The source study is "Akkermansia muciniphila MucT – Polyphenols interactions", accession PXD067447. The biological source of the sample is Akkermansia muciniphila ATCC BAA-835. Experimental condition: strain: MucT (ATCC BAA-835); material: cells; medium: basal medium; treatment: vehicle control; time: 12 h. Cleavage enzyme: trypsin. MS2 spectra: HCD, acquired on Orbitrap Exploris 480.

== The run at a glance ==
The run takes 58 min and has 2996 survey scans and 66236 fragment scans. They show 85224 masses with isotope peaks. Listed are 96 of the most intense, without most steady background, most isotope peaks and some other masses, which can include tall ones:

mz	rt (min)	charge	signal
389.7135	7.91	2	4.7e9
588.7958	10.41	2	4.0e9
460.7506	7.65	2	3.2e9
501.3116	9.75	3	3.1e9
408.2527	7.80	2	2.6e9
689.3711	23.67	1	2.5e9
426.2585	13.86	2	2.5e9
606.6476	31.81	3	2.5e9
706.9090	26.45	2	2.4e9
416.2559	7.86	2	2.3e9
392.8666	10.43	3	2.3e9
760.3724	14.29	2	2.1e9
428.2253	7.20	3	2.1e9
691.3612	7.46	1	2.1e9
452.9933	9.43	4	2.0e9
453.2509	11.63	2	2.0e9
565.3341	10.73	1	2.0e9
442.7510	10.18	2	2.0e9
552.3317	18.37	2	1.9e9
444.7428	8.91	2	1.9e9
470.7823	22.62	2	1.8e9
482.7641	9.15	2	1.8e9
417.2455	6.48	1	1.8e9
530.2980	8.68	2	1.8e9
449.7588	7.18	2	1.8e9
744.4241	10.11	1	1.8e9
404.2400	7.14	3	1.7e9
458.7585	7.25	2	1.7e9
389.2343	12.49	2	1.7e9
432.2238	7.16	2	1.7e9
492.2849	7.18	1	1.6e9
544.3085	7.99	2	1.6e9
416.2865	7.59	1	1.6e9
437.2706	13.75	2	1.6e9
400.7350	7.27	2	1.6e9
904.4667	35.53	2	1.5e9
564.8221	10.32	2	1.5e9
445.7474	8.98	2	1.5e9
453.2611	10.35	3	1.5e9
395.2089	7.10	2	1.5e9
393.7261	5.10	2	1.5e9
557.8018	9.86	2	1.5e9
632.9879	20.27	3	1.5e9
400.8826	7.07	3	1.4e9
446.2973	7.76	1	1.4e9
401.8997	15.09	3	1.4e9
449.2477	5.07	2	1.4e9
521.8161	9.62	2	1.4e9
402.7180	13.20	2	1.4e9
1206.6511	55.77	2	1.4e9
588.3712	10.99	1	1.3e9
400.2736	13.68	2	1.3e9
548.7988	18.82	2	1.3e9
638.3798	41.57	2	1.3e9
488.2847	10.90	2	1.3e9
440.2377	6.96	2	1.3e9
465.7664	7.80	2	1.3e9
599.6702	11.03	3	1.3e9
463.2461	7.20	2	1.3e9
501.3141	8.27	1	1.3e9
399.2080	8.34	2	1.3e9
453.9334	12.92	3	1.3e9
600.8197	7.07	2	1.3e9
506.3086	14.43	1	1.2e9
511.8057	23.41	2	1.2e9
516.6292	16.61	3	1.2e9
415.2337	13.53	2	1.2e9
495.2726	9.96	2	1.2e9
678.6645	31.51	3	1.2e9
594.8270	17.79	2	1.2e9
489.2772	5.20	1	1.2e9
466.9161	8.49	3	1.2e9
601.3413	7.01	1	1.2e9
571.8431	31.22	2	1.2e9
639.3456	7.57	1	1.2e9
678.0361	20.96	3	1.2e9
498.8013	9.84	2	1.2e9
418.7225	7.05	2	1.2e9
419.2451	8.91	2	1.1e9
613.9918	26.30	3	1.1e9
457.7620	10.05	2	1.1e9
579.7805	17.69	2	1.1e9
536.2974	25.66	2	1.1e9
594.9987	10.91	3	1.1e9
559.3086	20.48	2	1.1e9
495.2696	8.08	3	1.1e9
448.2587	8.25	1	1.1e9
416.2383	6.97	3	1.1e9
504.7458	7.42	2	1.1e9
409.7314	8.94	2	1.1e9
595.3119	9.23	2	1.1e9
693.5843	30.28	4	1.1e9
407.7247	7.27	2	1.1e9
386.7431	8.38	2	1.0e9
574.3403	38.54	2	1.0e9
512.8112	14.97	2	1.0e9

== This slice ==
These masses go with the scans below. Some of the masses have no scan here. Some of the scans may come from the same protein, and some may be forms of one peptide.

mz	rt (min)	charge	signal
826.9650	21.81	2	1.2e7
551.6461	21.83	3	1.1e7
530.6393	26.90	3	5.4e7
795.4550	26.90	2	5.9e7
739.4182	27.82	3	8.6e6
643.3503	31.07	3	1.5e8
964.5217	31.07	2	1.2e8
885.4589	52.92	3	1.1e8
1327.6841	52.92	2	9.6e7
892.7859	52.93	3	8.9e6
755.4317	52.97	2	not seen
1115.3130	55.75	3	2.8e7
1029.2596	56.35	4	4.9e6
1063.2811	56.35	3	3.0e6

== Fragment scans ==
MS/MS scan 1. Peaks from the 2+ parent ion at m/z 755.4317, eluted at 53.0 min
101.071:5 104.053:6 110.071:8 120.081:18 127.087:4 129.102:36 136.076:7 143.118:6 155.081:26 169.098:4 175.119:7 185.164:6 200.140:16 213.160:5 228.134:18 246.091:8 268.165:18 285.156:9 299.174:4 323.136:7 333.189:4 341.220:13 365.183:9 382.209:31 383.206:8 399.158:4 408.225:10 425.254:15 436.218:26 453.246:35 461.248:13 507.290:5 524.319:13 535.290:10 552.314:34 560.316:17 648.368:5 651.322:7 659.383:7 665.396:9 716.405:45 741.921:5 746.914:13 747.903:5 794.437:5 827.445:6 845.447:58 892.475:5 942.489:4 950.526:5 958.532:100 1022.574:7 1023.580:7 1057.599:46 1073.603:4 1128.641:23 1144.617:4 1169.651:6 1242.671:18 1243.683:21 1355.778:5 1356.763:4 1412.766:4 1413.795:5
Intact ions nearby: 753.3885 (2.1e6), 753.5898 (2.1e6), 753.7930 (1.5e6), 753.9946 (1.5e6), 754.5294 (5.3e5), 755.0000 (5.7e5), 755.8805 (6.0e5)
Best hit: PGLNAVIEGVVGAASR
Match confidence: fairly confident, 90%
Source protein: ATP-dependent 6-phosphofructokinase (pfkA, B2UL30)
Fragment matches: y1 (175.119); y3 (333.189); y5 (461.248); y6 (560.316); y7 (659.383); y8 (716.405); y9 (845.447); y10 (958.532); y11 (1057.599); y12 (1128.641); y13 (1242.671); y14 (1355.778); b2 (155.081); b3 (268.165); b4 (382.209); b5 (453.246); b6 (552.314); b7 (665.396); b8 (794.437); b10 (950.526); y9-H2O (827.445); b4-NH3 (365.183); b5-NH3 (436.218); b6-NH3 (535.290); b7-NH3 (648.368); a2 (127.087); a5 (425.254); a6 (524.319); parent-NH3^2 (746.914); VI-CO internal (185.164); LN-CO internal (200.140); VI internal (213.160); LN internal (228.134); GLN internal (285.156); LNA internal (299.174); y13 M+1 (1243.683)

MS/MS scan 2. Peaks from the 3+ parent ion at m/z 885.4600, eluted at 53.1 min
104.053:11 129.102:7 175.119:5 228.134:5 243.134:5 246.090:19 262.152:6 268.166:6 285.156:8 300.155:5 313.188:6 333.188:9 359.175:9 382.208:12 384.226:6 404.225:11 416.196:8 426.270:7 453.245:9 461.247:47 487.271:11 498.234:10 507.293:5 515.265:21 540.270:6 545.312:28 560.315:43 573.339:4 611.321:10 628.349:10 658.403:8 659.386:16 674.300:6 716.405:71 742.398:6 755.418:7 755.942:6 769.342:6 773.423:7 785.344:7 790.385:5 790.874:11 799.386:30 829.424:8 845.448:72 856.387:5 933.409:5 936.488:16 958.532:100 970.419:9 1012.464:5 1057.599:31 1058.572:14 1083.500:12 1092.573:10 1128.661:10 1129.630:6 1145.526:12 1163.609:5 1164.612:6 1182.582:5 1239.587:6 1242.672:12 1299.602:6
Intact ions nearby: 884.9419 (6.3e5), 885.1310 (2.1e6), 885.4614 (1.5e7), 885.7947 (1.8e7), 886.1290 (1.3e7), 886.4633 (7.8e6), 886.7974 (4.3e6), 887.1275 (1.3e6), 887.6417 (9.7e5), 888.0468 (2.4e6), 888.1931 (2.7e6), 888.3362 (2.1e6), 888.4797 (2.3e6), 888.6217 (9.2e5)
Compared with scan 1, the neutral mass is about 1144.51 Da heavier. Recurring here: scan 1's y5, y6, y7, y8, y9, y10, y11 and y13. Shifted by that mass: scan 1's b2 to 1299.602 (b14 here).
Best hit: MNIGVLNSGGDSPGLNAVIEGVVGAASR
Match confidence: confident, 99%
Source protein: ATP-dependent 6-phosphofructokinase (pfkA, B2UL30)
Fragment matches: y1 (175.119); y2 (262.152); y3 (333.188); y4 (404.225); y5 (461.247); y6 (560.315); y7 (659.386); y8 (716.405); y9 (845.448); y10 (958.532); y11 (1057.599); y13 (1242.672); y16^2 (755.418); b2 (246.090); b3 (359.175); b4 (416.196); b5 (515.265); b6 (628.349); b7 (742.398); b8 (829.424); b12 (1145.526); b14 (1299.602); b5-NH3 (498.234); b6-NH3 (611.321); a5 (487.271); NI internal (228.134); IE internal (243.134); PGL internal (268.166); NIG internal (285.156); IEG internal (300.155); GVVG internal (313.188); PGLN internal (382.208); NIGV internal (384.226); PGLNA internal (453.245); immonium M (104.053)
Likely also present: LGIAALFPKEMGMMAGVYDIPGIMK/3 at m/z 885.13, with b5 (426.270); y5 (545.312); y7 (773.423); y8 (936.488); y10 (1092.573); y11 (1163.609)

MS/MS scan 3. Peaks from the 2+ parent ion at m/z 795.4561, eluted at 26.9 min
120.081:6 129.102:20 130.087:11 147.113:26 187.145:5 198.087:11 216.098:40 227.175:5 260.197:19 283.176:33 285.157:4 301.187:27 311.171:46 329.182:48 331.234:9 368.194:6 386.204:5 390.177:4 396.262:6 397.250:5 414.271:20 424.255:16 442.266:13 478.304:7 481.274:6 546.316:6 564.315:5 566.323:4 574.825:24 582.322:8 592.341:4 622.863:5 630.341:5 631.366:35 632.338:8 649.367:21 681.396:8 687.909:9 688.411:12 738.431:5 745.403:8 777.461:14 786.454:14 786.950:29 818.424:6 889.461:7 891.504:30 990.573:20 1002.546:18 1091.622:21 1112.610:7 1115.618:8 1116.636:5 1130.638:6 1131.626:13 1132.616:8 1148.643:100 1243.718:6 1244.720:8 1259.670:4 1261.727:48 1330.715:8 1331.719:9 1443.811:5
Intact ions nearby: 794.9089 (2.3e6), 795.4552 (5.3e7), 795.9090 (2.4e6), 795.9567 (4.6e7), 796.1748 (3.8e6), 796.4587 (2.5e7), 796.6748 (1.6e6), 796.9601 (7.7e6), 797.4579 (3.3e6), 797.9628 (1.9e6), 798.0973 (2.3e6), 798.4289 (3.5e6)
Best hit: GGTILGTVNKGNFAIK
Match confidence: confident, 99%
Source protein: ATP-dependent 6-phosphofructokinase (pfkA, B2UL30)
Fragment matches: y1 (147.113); y2 (260.197); y3 (331.234); y4 (478.304); y5 (592.341); y6 (649.367); y7 (777.461); y8 (891.504); y9 (990.573); y10 (1091.622); y10^2 (546.316); y11 (1148.643); y11^2 (574.825); y12 (1261.727); y12^2 (631.366); y13^2 (687.909); y14^2 (738.431); b3 (216.098); b4 (329.182); b5 (442.266); b12 (1112.610); b13 (1259.670); b13^2 (630.341); b14 (1330.715); y1-H2O (129.102); y1-NH3 (130.087); y6-NH3 (632.338); y11-H2O (1130.638); y11-NH3 (1131.626); y12-H2O (1243.718); b3-H2O (198.087); b4-H2O (311.171); b5-H2O (424.255); b6-H2O (481.274); b7-H2O (582.322); b8-H2O (681.396); a4 (301.187); a5 (414.271); parent-H2O^2 (786.454); IL internal (227.175); GNFA internal (390.177); immonium F (120.081); y13^2 M+1 (688.411); y12-H2O M+1 (1244.720); b14 M+1 (1331.719)

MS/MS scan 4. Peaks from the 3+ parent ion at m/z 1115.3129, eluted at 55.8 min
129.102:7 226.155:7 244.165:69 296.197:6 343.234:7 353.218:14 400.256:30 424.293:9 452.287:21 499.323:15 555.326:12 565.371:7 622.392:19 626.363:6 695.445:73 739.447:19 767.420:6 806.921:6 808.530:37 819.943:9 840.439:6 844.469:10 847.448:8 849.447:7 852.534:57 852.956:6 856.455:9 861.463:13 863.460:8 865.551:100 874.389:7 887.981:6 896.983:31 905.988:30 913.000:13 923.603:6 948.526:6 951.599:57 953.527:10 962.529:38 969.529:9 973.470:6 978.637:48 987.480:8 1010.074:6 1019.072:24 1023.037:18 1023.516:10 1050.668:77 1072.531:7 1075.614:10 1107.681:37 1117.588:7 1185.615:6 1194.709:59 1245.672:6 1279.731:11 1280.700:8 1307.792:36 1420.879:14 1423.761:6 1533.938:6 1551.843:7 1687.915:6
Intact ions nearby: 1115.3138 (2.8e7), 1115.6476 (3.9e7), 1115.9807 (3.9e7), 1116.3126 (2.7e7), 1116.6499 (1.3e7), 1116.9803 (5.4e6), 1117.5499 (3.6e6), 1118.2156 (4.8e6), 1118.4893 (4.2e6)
Best hit: RLGLDALIVVGGDGSQSTALLLSEIGLPVVGVPK
Match confidence: confident, 99%
Source protein: ATP-dependent 6-phosphofructokinase (pfkA, B2UL30)
Fragment matches: y2 (244.165); y3 (343.234); y4 (400.256); y5 (499.323); y7 (695.445); y8 (808.530); y9 (865.551); y10 (978.637); y12 (1194.709); y13 (1307.792); y14 (1420.879); b5 (555.326); b6 (626.363); b7 (739.447); b8 (852.534); b9 (951.599); b10 (1050.668); b11 (1107.681); b13 (1279.731); b16 (1551.843); b17^2 (819.943); b19^2 (905.988); b20^2 (962.529); b21^2 (1019.072); b22^2 (1075.614); y1-H2O (129.102); y2-H2O (226.155); b16-H2O^2 (767.420); b18-H2O^2 (861.463); b19-H2O^2 (896.983); b20-H2O^2 (953.527); b21-H2O^2 (1010.074); a9 (923.603); PVV internal (296.197); PVVG internal (353.218); PVVGV internal (452.287)

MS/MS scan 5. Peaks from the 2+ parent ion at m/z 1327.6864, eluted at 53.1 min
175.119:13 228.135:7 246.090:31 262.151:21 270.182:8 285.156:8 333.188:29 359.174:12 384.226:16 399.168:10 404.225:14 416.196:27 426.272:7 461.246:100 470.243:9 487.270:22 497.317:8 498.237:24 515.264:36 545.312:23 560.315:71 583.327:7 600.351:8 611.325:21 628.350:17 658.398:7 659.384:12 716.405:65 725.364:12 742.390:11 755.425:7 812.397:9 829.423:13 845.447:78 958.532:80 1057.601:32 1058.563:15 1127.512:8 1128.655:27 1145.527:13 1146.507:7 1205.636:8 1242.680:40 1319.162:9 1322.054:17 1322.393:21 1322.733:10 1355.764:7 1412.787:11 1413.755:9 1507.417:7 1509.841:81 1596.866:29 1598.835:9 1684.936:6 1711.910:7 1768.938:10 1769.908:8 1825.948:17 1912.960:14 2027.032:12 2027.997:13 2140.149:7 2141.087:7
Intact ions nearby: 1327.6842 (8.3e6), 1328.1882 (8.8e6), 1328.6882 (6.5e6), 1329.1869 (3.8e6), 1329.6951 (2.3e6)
Same neutral mass as scan 2, in a different charge state and at about the same time. The peaks in common include that scan's y6, y7, y8, y9, y10, y11, y13 and y16^2.
Best hit: MNIGVLNSGGDSPGLNAVIEGVVGAASR
Match confidence: confident, 98%
Source protein: ATP-dependent 6-phosphofructokinase (pfkA, B2UL30)
Fragment matches: y1 (175.119); y2 (262.151); y3 (333.188); y4 (404.225); y5 (461.246); y6 (560.315); y7 (659.384); y8 (716.405); y9 (845.447); y10 (958.532); y11 (1057.601); y13 (1242.680); y14 (1355.764); y15 (1412.787); y16 (1509.841); y16^2 (755.425); y17 (1596.866); y18 (1711.910); y20 (1825.948); y21 (1912.960); y22 (2027.032); b2 (246.090); b3 (359.174); b4 (416.196); b5 (515.264); b6 (628.350); b7 (742.390); b8 (829.423); b12 (1145.527); b4-NH3 (399.168); b5-NH3 (498.237); b6-NH3 (611.325); b7-NH3 (725.364); b8-NH3 (812.397); b12-H2O (1127.512); a5 (487.270); a6 (600.351); parent-NH3^2 (1319.162); NI internal (228.135); IGV internal (270.182); NIG internal (285.156); NIGV internal (384.226)

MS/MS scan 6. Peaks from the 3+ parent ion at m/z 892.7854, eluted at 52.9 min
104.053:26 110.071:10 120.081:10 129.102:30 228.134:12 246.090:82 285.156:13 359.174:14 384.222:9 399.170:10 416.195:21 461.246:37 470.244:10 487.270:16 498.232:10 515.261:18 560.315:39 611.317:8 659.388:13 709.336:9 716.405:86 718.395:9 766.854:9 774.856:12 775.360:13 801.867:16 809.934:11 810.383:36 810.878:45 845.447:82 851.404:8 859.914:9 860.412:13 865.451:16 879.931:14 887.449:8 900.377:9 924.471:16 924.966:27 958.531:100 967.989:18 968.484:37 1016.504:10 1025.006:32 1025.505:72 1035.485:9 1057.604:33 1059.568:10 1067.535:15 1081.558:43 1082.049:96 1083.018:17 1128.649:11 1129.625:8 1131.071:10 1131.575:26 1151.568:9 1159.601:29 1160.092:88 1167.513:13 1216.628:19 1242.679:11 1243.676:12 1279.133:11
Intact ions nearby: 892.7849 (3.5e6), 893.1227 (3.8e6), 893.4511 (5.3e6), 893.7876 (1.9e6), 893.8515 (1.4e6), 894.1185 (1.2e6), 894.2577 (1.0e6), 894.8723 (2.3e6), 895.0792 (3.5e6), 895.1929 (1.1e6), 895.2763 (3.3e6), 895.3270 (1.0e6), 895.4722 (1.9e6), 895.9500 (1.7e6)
Against scan 5, this peptide measures about 21.98 Da heavier. Shared peaks include scan 5's y5, y6, y7, y8, y9, y10, y11 and y13. Shifted by that mass: scan 5's b12 to 1167.513.
Best hit: MNIGVLNSGGDSPGLNAVIEGVVGAASR, carrying a sodium ion in place of a proton (+21.982 Da) at an undetermined site
Match confidence: fairly confident, 90%
Source protein: ATP-dependent 6-phosphofructokinase (pfkA, B2UL30)
Fragment matches: y5 (461.246); y6 (560.315); y7 (659.388); y8 (716.405); y9 (845.447); y10 (958.531); y11 (1057.604); y12 (1128.649); y13 (1242.679); y20^2 (924.471); y21^2 (967.989); y22^2 (1025.006); y23^2 (1081.558); y24^2 (1131.071); y25^2 (1159.601); b2 (246.090); b3 (359.174); b4 (416.195); b5 (515.261); b12 (1167.513); y19-NH3^2 (887.449); y22-NH3^2 (1016.504); b4-NH3 (399.170); b5-NH3 (498.232); b6-NH3 (611.317); a5 (487.270); NI internal (228.134); NIG internal (285.156); NIGV internal (384.222); immonium M (104.053); y20^2 M+1 (924.966); y21^2 M+1 (968.484); y22^2 M+1 (1025.505); y13 M+1 (1243.676)

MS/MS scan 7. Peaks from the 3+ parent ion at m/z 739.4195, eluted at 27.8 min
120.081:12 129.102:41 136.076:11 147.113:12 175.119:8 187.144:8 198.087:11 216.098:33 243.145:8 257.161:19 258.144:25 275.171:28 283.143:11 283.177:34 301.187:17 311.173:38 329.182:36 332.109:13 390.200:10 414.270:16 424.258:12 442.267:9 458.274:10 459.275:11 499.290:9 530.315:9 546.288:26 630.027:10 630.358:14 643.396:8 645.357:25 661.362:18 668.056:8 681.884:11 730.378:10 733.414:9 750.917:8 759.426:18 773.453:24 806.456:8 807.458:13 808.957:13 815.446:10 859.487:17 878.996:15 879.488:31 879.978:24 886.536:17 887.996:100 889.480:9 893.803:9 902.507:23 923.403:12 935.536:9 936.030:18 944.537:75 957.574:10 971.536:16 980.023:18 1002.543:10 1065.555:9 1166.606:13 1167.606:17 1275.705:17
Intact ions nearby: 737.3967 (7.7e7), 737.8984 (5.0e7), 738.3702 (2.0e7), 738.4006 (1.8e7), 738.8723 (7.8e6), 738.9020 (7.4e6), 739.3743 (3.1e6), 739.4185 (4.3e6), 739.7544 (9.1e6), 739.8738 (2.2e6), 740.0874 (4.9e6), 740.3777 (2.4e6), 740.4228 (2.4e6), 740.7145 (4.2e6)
Against scan 3, this peptide measures about 626.34 Da heavier. The peaks in common include scan 3's b3, b4, b5 and y1. Moved by the same mass, divided by the ion's charge: scan 3's y2 to 886.536 (y8 here), y3 to 957.574 (y9 here), y6 to 1275.705 (y12 here), y10^2 to 859.487 (y16^2 here), y11^2 to 887.996 (y17^2 here).
Best hit: GGTILGTVNKGNFAIKVGVDQK
Match confidence: confident, 99%
Source protein: ATP-dependent 6-phosphofructokinase (pfkA, B2UL30)
Fragment matches: y1 (147.113); y2 (275.171); y3 (390.200); y5 (546.288); y6 (645.357); y7 (773.453); y8 (886.536); y9 (957.574); y12 (1275.705); y14^2 (759.426); y15^2 (808.957); y16^2 (859.487); y17^2 (887.996); y18^2 (944.537); b3 (216.098); b4 (329.182); b5 (442.267); b6 (499.290); b20^2 (971.536); y1-H2O (129.102); y2-H2O (257.161); y2-NH3 (258.144); y14-NH3^2 (750.917); y17-H2O^2 (878.996); y17-NH3^2 (879.488); y18-H2O^2 (935.536); y18-NH3^2 (936.030); b3-H2O (198.087); b4-H2O (311.173); b5-H2O (424.258); a4 (301.187); a5 (414.270); parent-H2O^3 (733.414); NK internal (243.145); immonium F (120.081)

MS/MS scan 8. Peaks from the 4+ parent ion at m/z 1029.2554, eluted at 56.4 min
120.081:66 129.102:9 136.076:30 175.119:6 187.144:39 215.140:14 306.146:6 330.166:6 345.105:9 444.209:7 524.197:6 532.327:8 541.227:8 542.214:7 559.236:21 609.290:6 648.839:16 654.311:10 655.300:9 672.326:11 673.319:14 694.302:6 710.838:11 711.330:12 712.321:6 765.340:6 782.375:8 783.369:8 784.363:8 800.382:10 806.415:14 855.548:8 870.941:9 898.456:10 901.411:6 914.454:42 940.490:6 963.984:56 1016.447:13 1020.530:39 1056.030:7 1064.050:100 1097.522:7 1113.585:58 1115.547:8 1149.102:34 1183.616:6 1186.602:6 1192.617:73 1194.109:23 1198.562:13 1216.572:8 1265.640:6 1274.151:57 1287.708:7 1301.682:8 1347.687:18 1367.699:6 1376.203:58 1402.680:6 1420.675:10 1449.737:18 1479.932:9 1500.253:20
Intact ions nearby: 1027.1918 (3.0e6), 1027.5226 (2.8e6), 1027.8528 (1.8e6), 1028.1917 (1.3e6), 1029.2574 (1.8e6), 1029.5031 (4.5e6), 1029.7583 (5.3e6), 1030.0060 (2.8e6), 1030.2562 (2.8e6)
Best hit: TIDNDLGATDVTFGFYSAVSIVSESLDRLETTANAHQR
Match confidence: confident, 99%
Source protein: ATP-dependent 6-phosphofructokinase (pfkA, B2UL30)
Fragment matches: y1 (175.119); y8 (898.456); y11^2 (648.839); y14^2 (806.415); y15^2 (870.941); y16^2 (914.454); y17^2 (963.984); y18^2 (1020.530); y19^2 (1064.050); y20^2 (1113.585); y21^2 (1149.102); y22^2 (1192.617); y23^2 (1274.151); y24^2 (1347.687); y25^2 (1376.203); y26^2 (1449.737); y27^2 (1500.253); b2 (215.140); b3 (330.166); b4 (444.209); b5 (559.236); b6 (672.326); b8 (800.382); b9 (901.411); b10 (1016.447); b12 (1216.572); b14 (1420.675); y22-H2O^2 (1183.616); y23-NH3^2 (1265.640); y25-NH3^2 (1367.699); b5-H2O (541.227); b5-NH3 (542.214); b6-H2O (654.311); b6-NH3 (655.300); b7-H2O (711.330); b7-NH3 (712.321); b8-H2O (782.375); b11-H2O (1097.522); b12-H2O (1198.562); a2 (187.144); TFG internal (306.146); DND internal (345.105); immonium F (120.081); immonium Y (136.076)

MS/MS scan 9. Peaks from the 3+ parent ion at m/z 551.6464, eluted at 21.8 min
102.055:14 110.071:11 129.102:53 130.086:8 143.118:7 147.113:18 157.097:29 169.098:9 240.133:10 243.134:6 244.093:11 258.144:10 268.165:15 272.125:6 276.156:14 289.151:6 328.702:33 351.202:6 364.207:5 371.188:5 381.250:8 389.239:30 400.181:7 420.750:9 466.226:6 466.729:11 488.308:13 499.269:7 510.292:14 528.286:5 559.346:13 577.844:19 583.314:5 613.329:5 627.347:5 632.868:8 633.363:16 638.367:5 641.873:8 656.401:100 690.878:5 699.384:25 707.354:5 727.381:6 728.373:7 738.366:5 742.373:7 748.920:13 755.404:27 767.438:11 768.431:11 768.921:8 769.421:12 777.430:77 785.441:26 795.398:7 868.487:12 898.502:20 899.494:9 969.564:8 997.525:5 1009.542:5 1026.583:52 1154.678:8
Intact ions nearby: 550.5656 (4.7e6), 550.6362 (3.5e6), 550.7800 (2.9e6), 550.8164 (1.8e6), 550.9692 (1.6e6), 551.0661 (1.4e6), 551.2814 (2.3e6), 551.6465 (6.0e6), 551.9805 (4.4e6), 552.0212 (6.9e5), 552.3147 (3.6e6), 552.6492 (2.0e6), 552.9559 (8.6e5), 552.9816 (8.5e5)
Best hit: VGVDQKGAIEPAVLEK
Match confidence: confident, 99%
Source protein: ATP-dependent 6-phosphofructokinase (pfkA, B2UL30)
Fragment matches: y1 (147.113); y2 (276.156); y3 (389.239); y4 (488.308); y5 (559.346); y6 (656.401); y6^2 (328.702); y7 (785.441); y9 (969.564); y10 (1026.583); y11 (1154.678); y11^2 (577.844); y12^2 (641.873); y13^2 (699.384); y14^2 (748.920); y15^2 (777.430); b2 (157.097); b6 (627.347); b8 (755.404); b9 (868.487); b10 (997.525); b10^2 (499.269); b12^2 (583.314); y1-NH3 (130.086); y2-H2O (258.144); y12-H2O^2 (632.868); y12-NH3^2 (633.363); y13-NH3^2 (690.878); y15-H2O^2 (768.431); y15-NH3^2 (768.921); a2 (129.102); PA internal (169.098); IE internal (243.134); DQ internal (244.093); PAV internal (268.165); GVD internal (272.125); PAVL internal (381.250); GVDQ internal (400.181); PAVLE internal (510.292); immonium E (102.055); y15-NH3^2 M+1 (769.421)

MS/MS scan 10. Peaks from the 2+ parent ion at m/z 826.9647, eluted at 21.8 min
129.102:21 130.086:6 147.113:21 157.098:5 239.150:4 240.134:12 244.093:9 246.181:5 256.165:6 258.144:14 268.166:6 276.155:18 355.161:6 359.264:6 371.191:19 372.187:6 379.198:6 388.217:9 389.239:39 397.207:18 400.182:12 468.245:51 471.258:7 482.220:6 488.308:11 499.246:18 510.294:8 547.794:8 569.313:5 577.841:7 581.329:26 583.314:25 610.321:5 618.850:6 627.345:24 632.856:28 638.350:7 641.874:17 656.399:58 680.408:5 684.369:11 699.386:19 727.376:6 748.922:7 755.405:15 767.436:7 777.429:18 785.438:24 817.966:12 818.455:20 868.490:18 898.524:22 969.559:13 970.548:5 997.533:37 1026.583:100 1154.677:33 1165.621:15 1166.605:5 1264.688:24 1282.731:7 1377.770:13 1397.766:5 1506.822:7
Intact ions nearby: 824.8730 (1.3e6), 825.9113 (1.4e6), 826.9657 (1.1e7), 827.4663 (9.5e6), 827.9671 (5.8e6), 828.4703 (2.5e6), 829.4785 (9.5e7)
The same neutral mass as scan 9, at another charge and at about the same time. Shared peaks include that scan's y9, y10, y11, y11^2, y12^2, y13^2, y14^2 and y15^2.
Best hit: VGVDQKGAIEPAVLEK
Match confidence: confident, 99%
Source protein: ATP-dependent 6-phosphofructokinase (pfkA, B2UL30)
Fragment matches: y1 (147.113); y2 (276.155); y3 (389.239); y4 (488.308); y6 (656.399); y7 (785.438); y8 (898.524); y9 (969.559); y10 (1026.583); y11 (1154.677); y11^2 (577.841); y12 (1282.731); y12^2 (641.874); y13 (1397.766); y13^2 (699.386); y14^2 (748.922); y15^2 (777.429); b2 (157.098); b3 (256.165); b4 (371.191); b5 (499.246); b6 (627.345); b7 (684.369); b8 (755.405); b9 (868.490); b10 (997.533); b11^2 (547.794); b12 (1165.621); b12^2 (583.314); b13 (1264.688); b14 (1377.770); b15 (1506.822); y1-NH3 (130.086); y2-H2O (258.144); y7-H2O (767.436); b5-NH3 (482.220); b6-NH3 (610.321); a2 (129.102); a5 (471.258); parent-H2O^2 (817.966); parent-NH3^2 (818.455); DQ internal (244.093); PAV internal (268.166); DQK internal (372.187); EPAV internal (397.207); GVDQ internal (400.182); PAVLE internal (510.294)

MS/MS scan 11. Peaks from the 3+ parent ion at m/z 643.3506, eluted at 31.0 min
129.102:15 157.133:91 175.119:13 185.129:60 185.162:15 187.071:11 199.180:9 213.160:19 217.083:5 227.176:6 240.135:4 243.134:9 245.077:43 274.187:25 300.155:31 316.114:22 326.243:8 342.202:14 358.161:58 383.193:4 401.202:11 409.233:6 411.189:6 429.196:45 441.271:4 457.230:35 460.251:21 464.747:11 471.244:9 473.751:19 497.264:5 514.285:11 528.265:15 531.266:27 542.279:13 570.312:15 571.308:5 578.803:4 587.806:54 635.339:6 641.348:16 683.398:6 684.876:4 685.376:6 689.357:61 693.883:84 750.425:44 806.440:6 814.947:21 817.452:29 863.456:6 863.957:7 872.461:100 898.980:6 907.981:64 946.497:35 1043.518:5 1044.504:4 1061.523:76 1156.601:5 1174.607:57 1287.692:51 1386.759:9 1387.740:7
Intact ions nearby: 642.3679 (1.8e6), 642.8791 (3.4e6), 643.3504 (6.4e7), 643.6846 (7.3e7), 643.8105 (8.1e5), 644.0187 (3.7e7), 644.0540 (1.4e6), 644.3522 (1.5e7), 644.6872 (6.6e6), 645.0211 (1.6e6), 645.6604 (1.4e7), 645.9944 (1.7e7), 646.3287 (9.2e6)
Best hit: LADELVLLDEKTQGEVR
Match confidence: confident, 99%
Source protein: ATP-dependent 6-phosphofructokinase (pfkA, B2UL30)
Fragment matches: y1 (175.119); y2 (274.187); y4 (460.251); y6 (689.357); y7 (817.452); y7^2 (409.233); y8 (946.497); y8^2 (473.751); y9 (1061.523); y9^2 (531.266); y10 (1174.607); y10^2 (587.806); y11 (1287.692); y12 (1386.759); y12^2 (693.883); y13^2 (750.425); y14^2 (814.947); y15^2 (872.461); y16^2 (907.981); b2 (185.129); b3 (300.155); b4 (429.196); b5 (542.279); b6 (641.348); y8-H2O^2 (464.747); y9-H2O (1043.518); y9-NH3 (1044.504); y10-H2O (1156.601); y10-H2O^2 (578.803); y11-H2O^2 (635.339); y12-H2O^2 (684.876); y12-NH3^2 (685.376); y14-NH3^2 (806.440); y15-H2O^2 (863.456); y16-H2O^2 (898.980); b4-H2O (411.189); a2 (157.133); a4 (401.202); a5 (514.285); AD internal (187.071); LL-CO internal (199.180); LV internal (213.160); DE-CO internal (217.083); LL internal (227.176); EL internal (243.134); DE internal (245.077); ADE internal (316.114); LVL internal (326.243); ELV internal (342.202); DEL internal (358.161); VLLD internal (441.271); DELV internal (457.230); LLDE internal (471.244); y15-H2O^2 M+1 (863.957)

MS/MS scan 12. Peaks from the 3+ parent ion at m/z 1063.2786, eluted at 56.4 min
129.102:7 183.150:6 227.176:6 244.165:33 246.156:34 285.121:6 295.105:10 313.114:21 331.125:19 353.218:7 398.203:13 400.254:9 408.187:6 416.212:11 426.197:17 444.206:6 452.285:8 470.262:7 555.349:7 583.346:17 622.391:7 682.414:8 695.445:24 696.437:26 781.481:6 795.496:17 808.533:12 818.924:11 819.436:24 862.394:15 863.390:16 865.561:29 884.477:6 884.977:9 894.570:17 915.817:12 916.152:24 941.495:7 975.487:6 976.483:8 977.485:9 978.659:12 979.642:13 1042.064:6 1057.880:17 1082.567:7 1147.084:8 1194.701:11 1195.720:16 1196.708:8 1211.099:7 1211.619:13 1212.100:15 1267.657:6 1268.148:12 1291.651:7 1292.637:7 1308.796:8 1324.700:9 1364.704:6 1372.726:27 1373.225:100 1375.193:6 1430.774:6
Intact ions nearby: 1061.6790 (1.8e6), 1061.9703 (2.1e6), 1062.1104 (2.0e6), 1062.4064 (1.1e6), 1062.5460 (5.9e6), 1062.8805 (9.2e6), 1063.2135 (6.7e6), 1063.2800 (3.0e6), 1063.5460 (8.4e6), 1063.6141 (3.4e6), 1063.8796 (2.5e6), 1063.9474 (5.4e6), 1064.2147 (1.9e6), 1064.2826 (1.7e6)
Compared with scan 4, this peptide measures about 156.10 Da lighter. Shared peaks include that scan's y2, y4, y7, y8, y9 and y12. Shifted by that mass: that scan's b6 to 470.262 (b5 here), b7 to 583.346 (b6 here), b8 to 696.437 (b7 here), b9 to 795.496 (b8 here), b10 to 894.570 (b9 here).
Best hit: LGLDALIVVGGDGSQSTALLLSEIGLPVVGVPK
Match confidence: fairly confident, 90%
Source protein: ATP-dependent 6-phosphofructokinase (pfkA, B2UL30)
Fragment matches: y2 (244.165); y4 (400.254); y7 (695.445); y8 (808.533); y9 (865.561); y12 (1194.701); b5 (470.262); b6 (583.346); b7 (696.437); b8 (795.496); b9 (894.570); y1-H2O (129.102); a6 (555.349); PVVG internal (353.218); PVVGV internal (452.285)

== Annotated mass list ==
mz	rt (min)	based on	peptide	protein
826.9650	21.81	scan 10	VGVDQKGAIEPAVLEK	pfkA
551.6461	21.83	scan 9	VGVDQKGAIEPAVLEK	pfkA
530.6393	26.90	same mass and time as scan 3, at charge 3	GGTILGTVNKGNFAIK	pfkA
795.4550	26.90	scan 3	GGTILGTVNKGNFAIK	pfkA
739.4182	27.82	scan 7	GGTILGTVNKGNFAIKVGVDQK	pfkA
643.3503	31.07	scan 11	LADELVLLDEKTQGEVR	pfkA
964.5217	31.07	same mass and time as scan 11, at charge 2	LADELVLLDEKTQGEVR	pfkA
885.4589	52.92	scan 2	MNIGVLNSGGDSPGLNAVIEGVVGAASR	pfkA
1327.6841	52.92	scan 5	MNIGVLNSGGDSPGLNAVIEGVVGAASR	pfkA
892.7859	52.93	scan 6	MNIGVLNSGGDSPGLNAVIEGVVGAASR with a sodium ion in place of a proton (+21.982 Da) (unlocalised)	pfkA
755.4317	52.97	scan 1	PGLNAVIEGVVGAASR	pfkA
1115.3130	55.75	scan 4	RLGLDALIVVGGDGSQSTALLLSEIGLPVVGVPK	pfkA
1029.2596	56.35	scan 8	TIDNDLGATDVTFGFYSAVSIVSESLDRLETTANAHQR	pfkA
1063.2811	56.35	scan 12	LGLDALIVVGGDGSQSTALLLSEIGLPVVGVPK	pfkA

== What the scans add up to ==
- Scans 1, 2, 3, 4, 5, 6, 7, 8, 9, 10, 11 and 12: 9 peptides of ATP-dependent 6-phosphofructokinase (pfkA, B2UL30). These scans cover residues 1-28, 67-98, 105-176 and 240-256 of its 359 residues.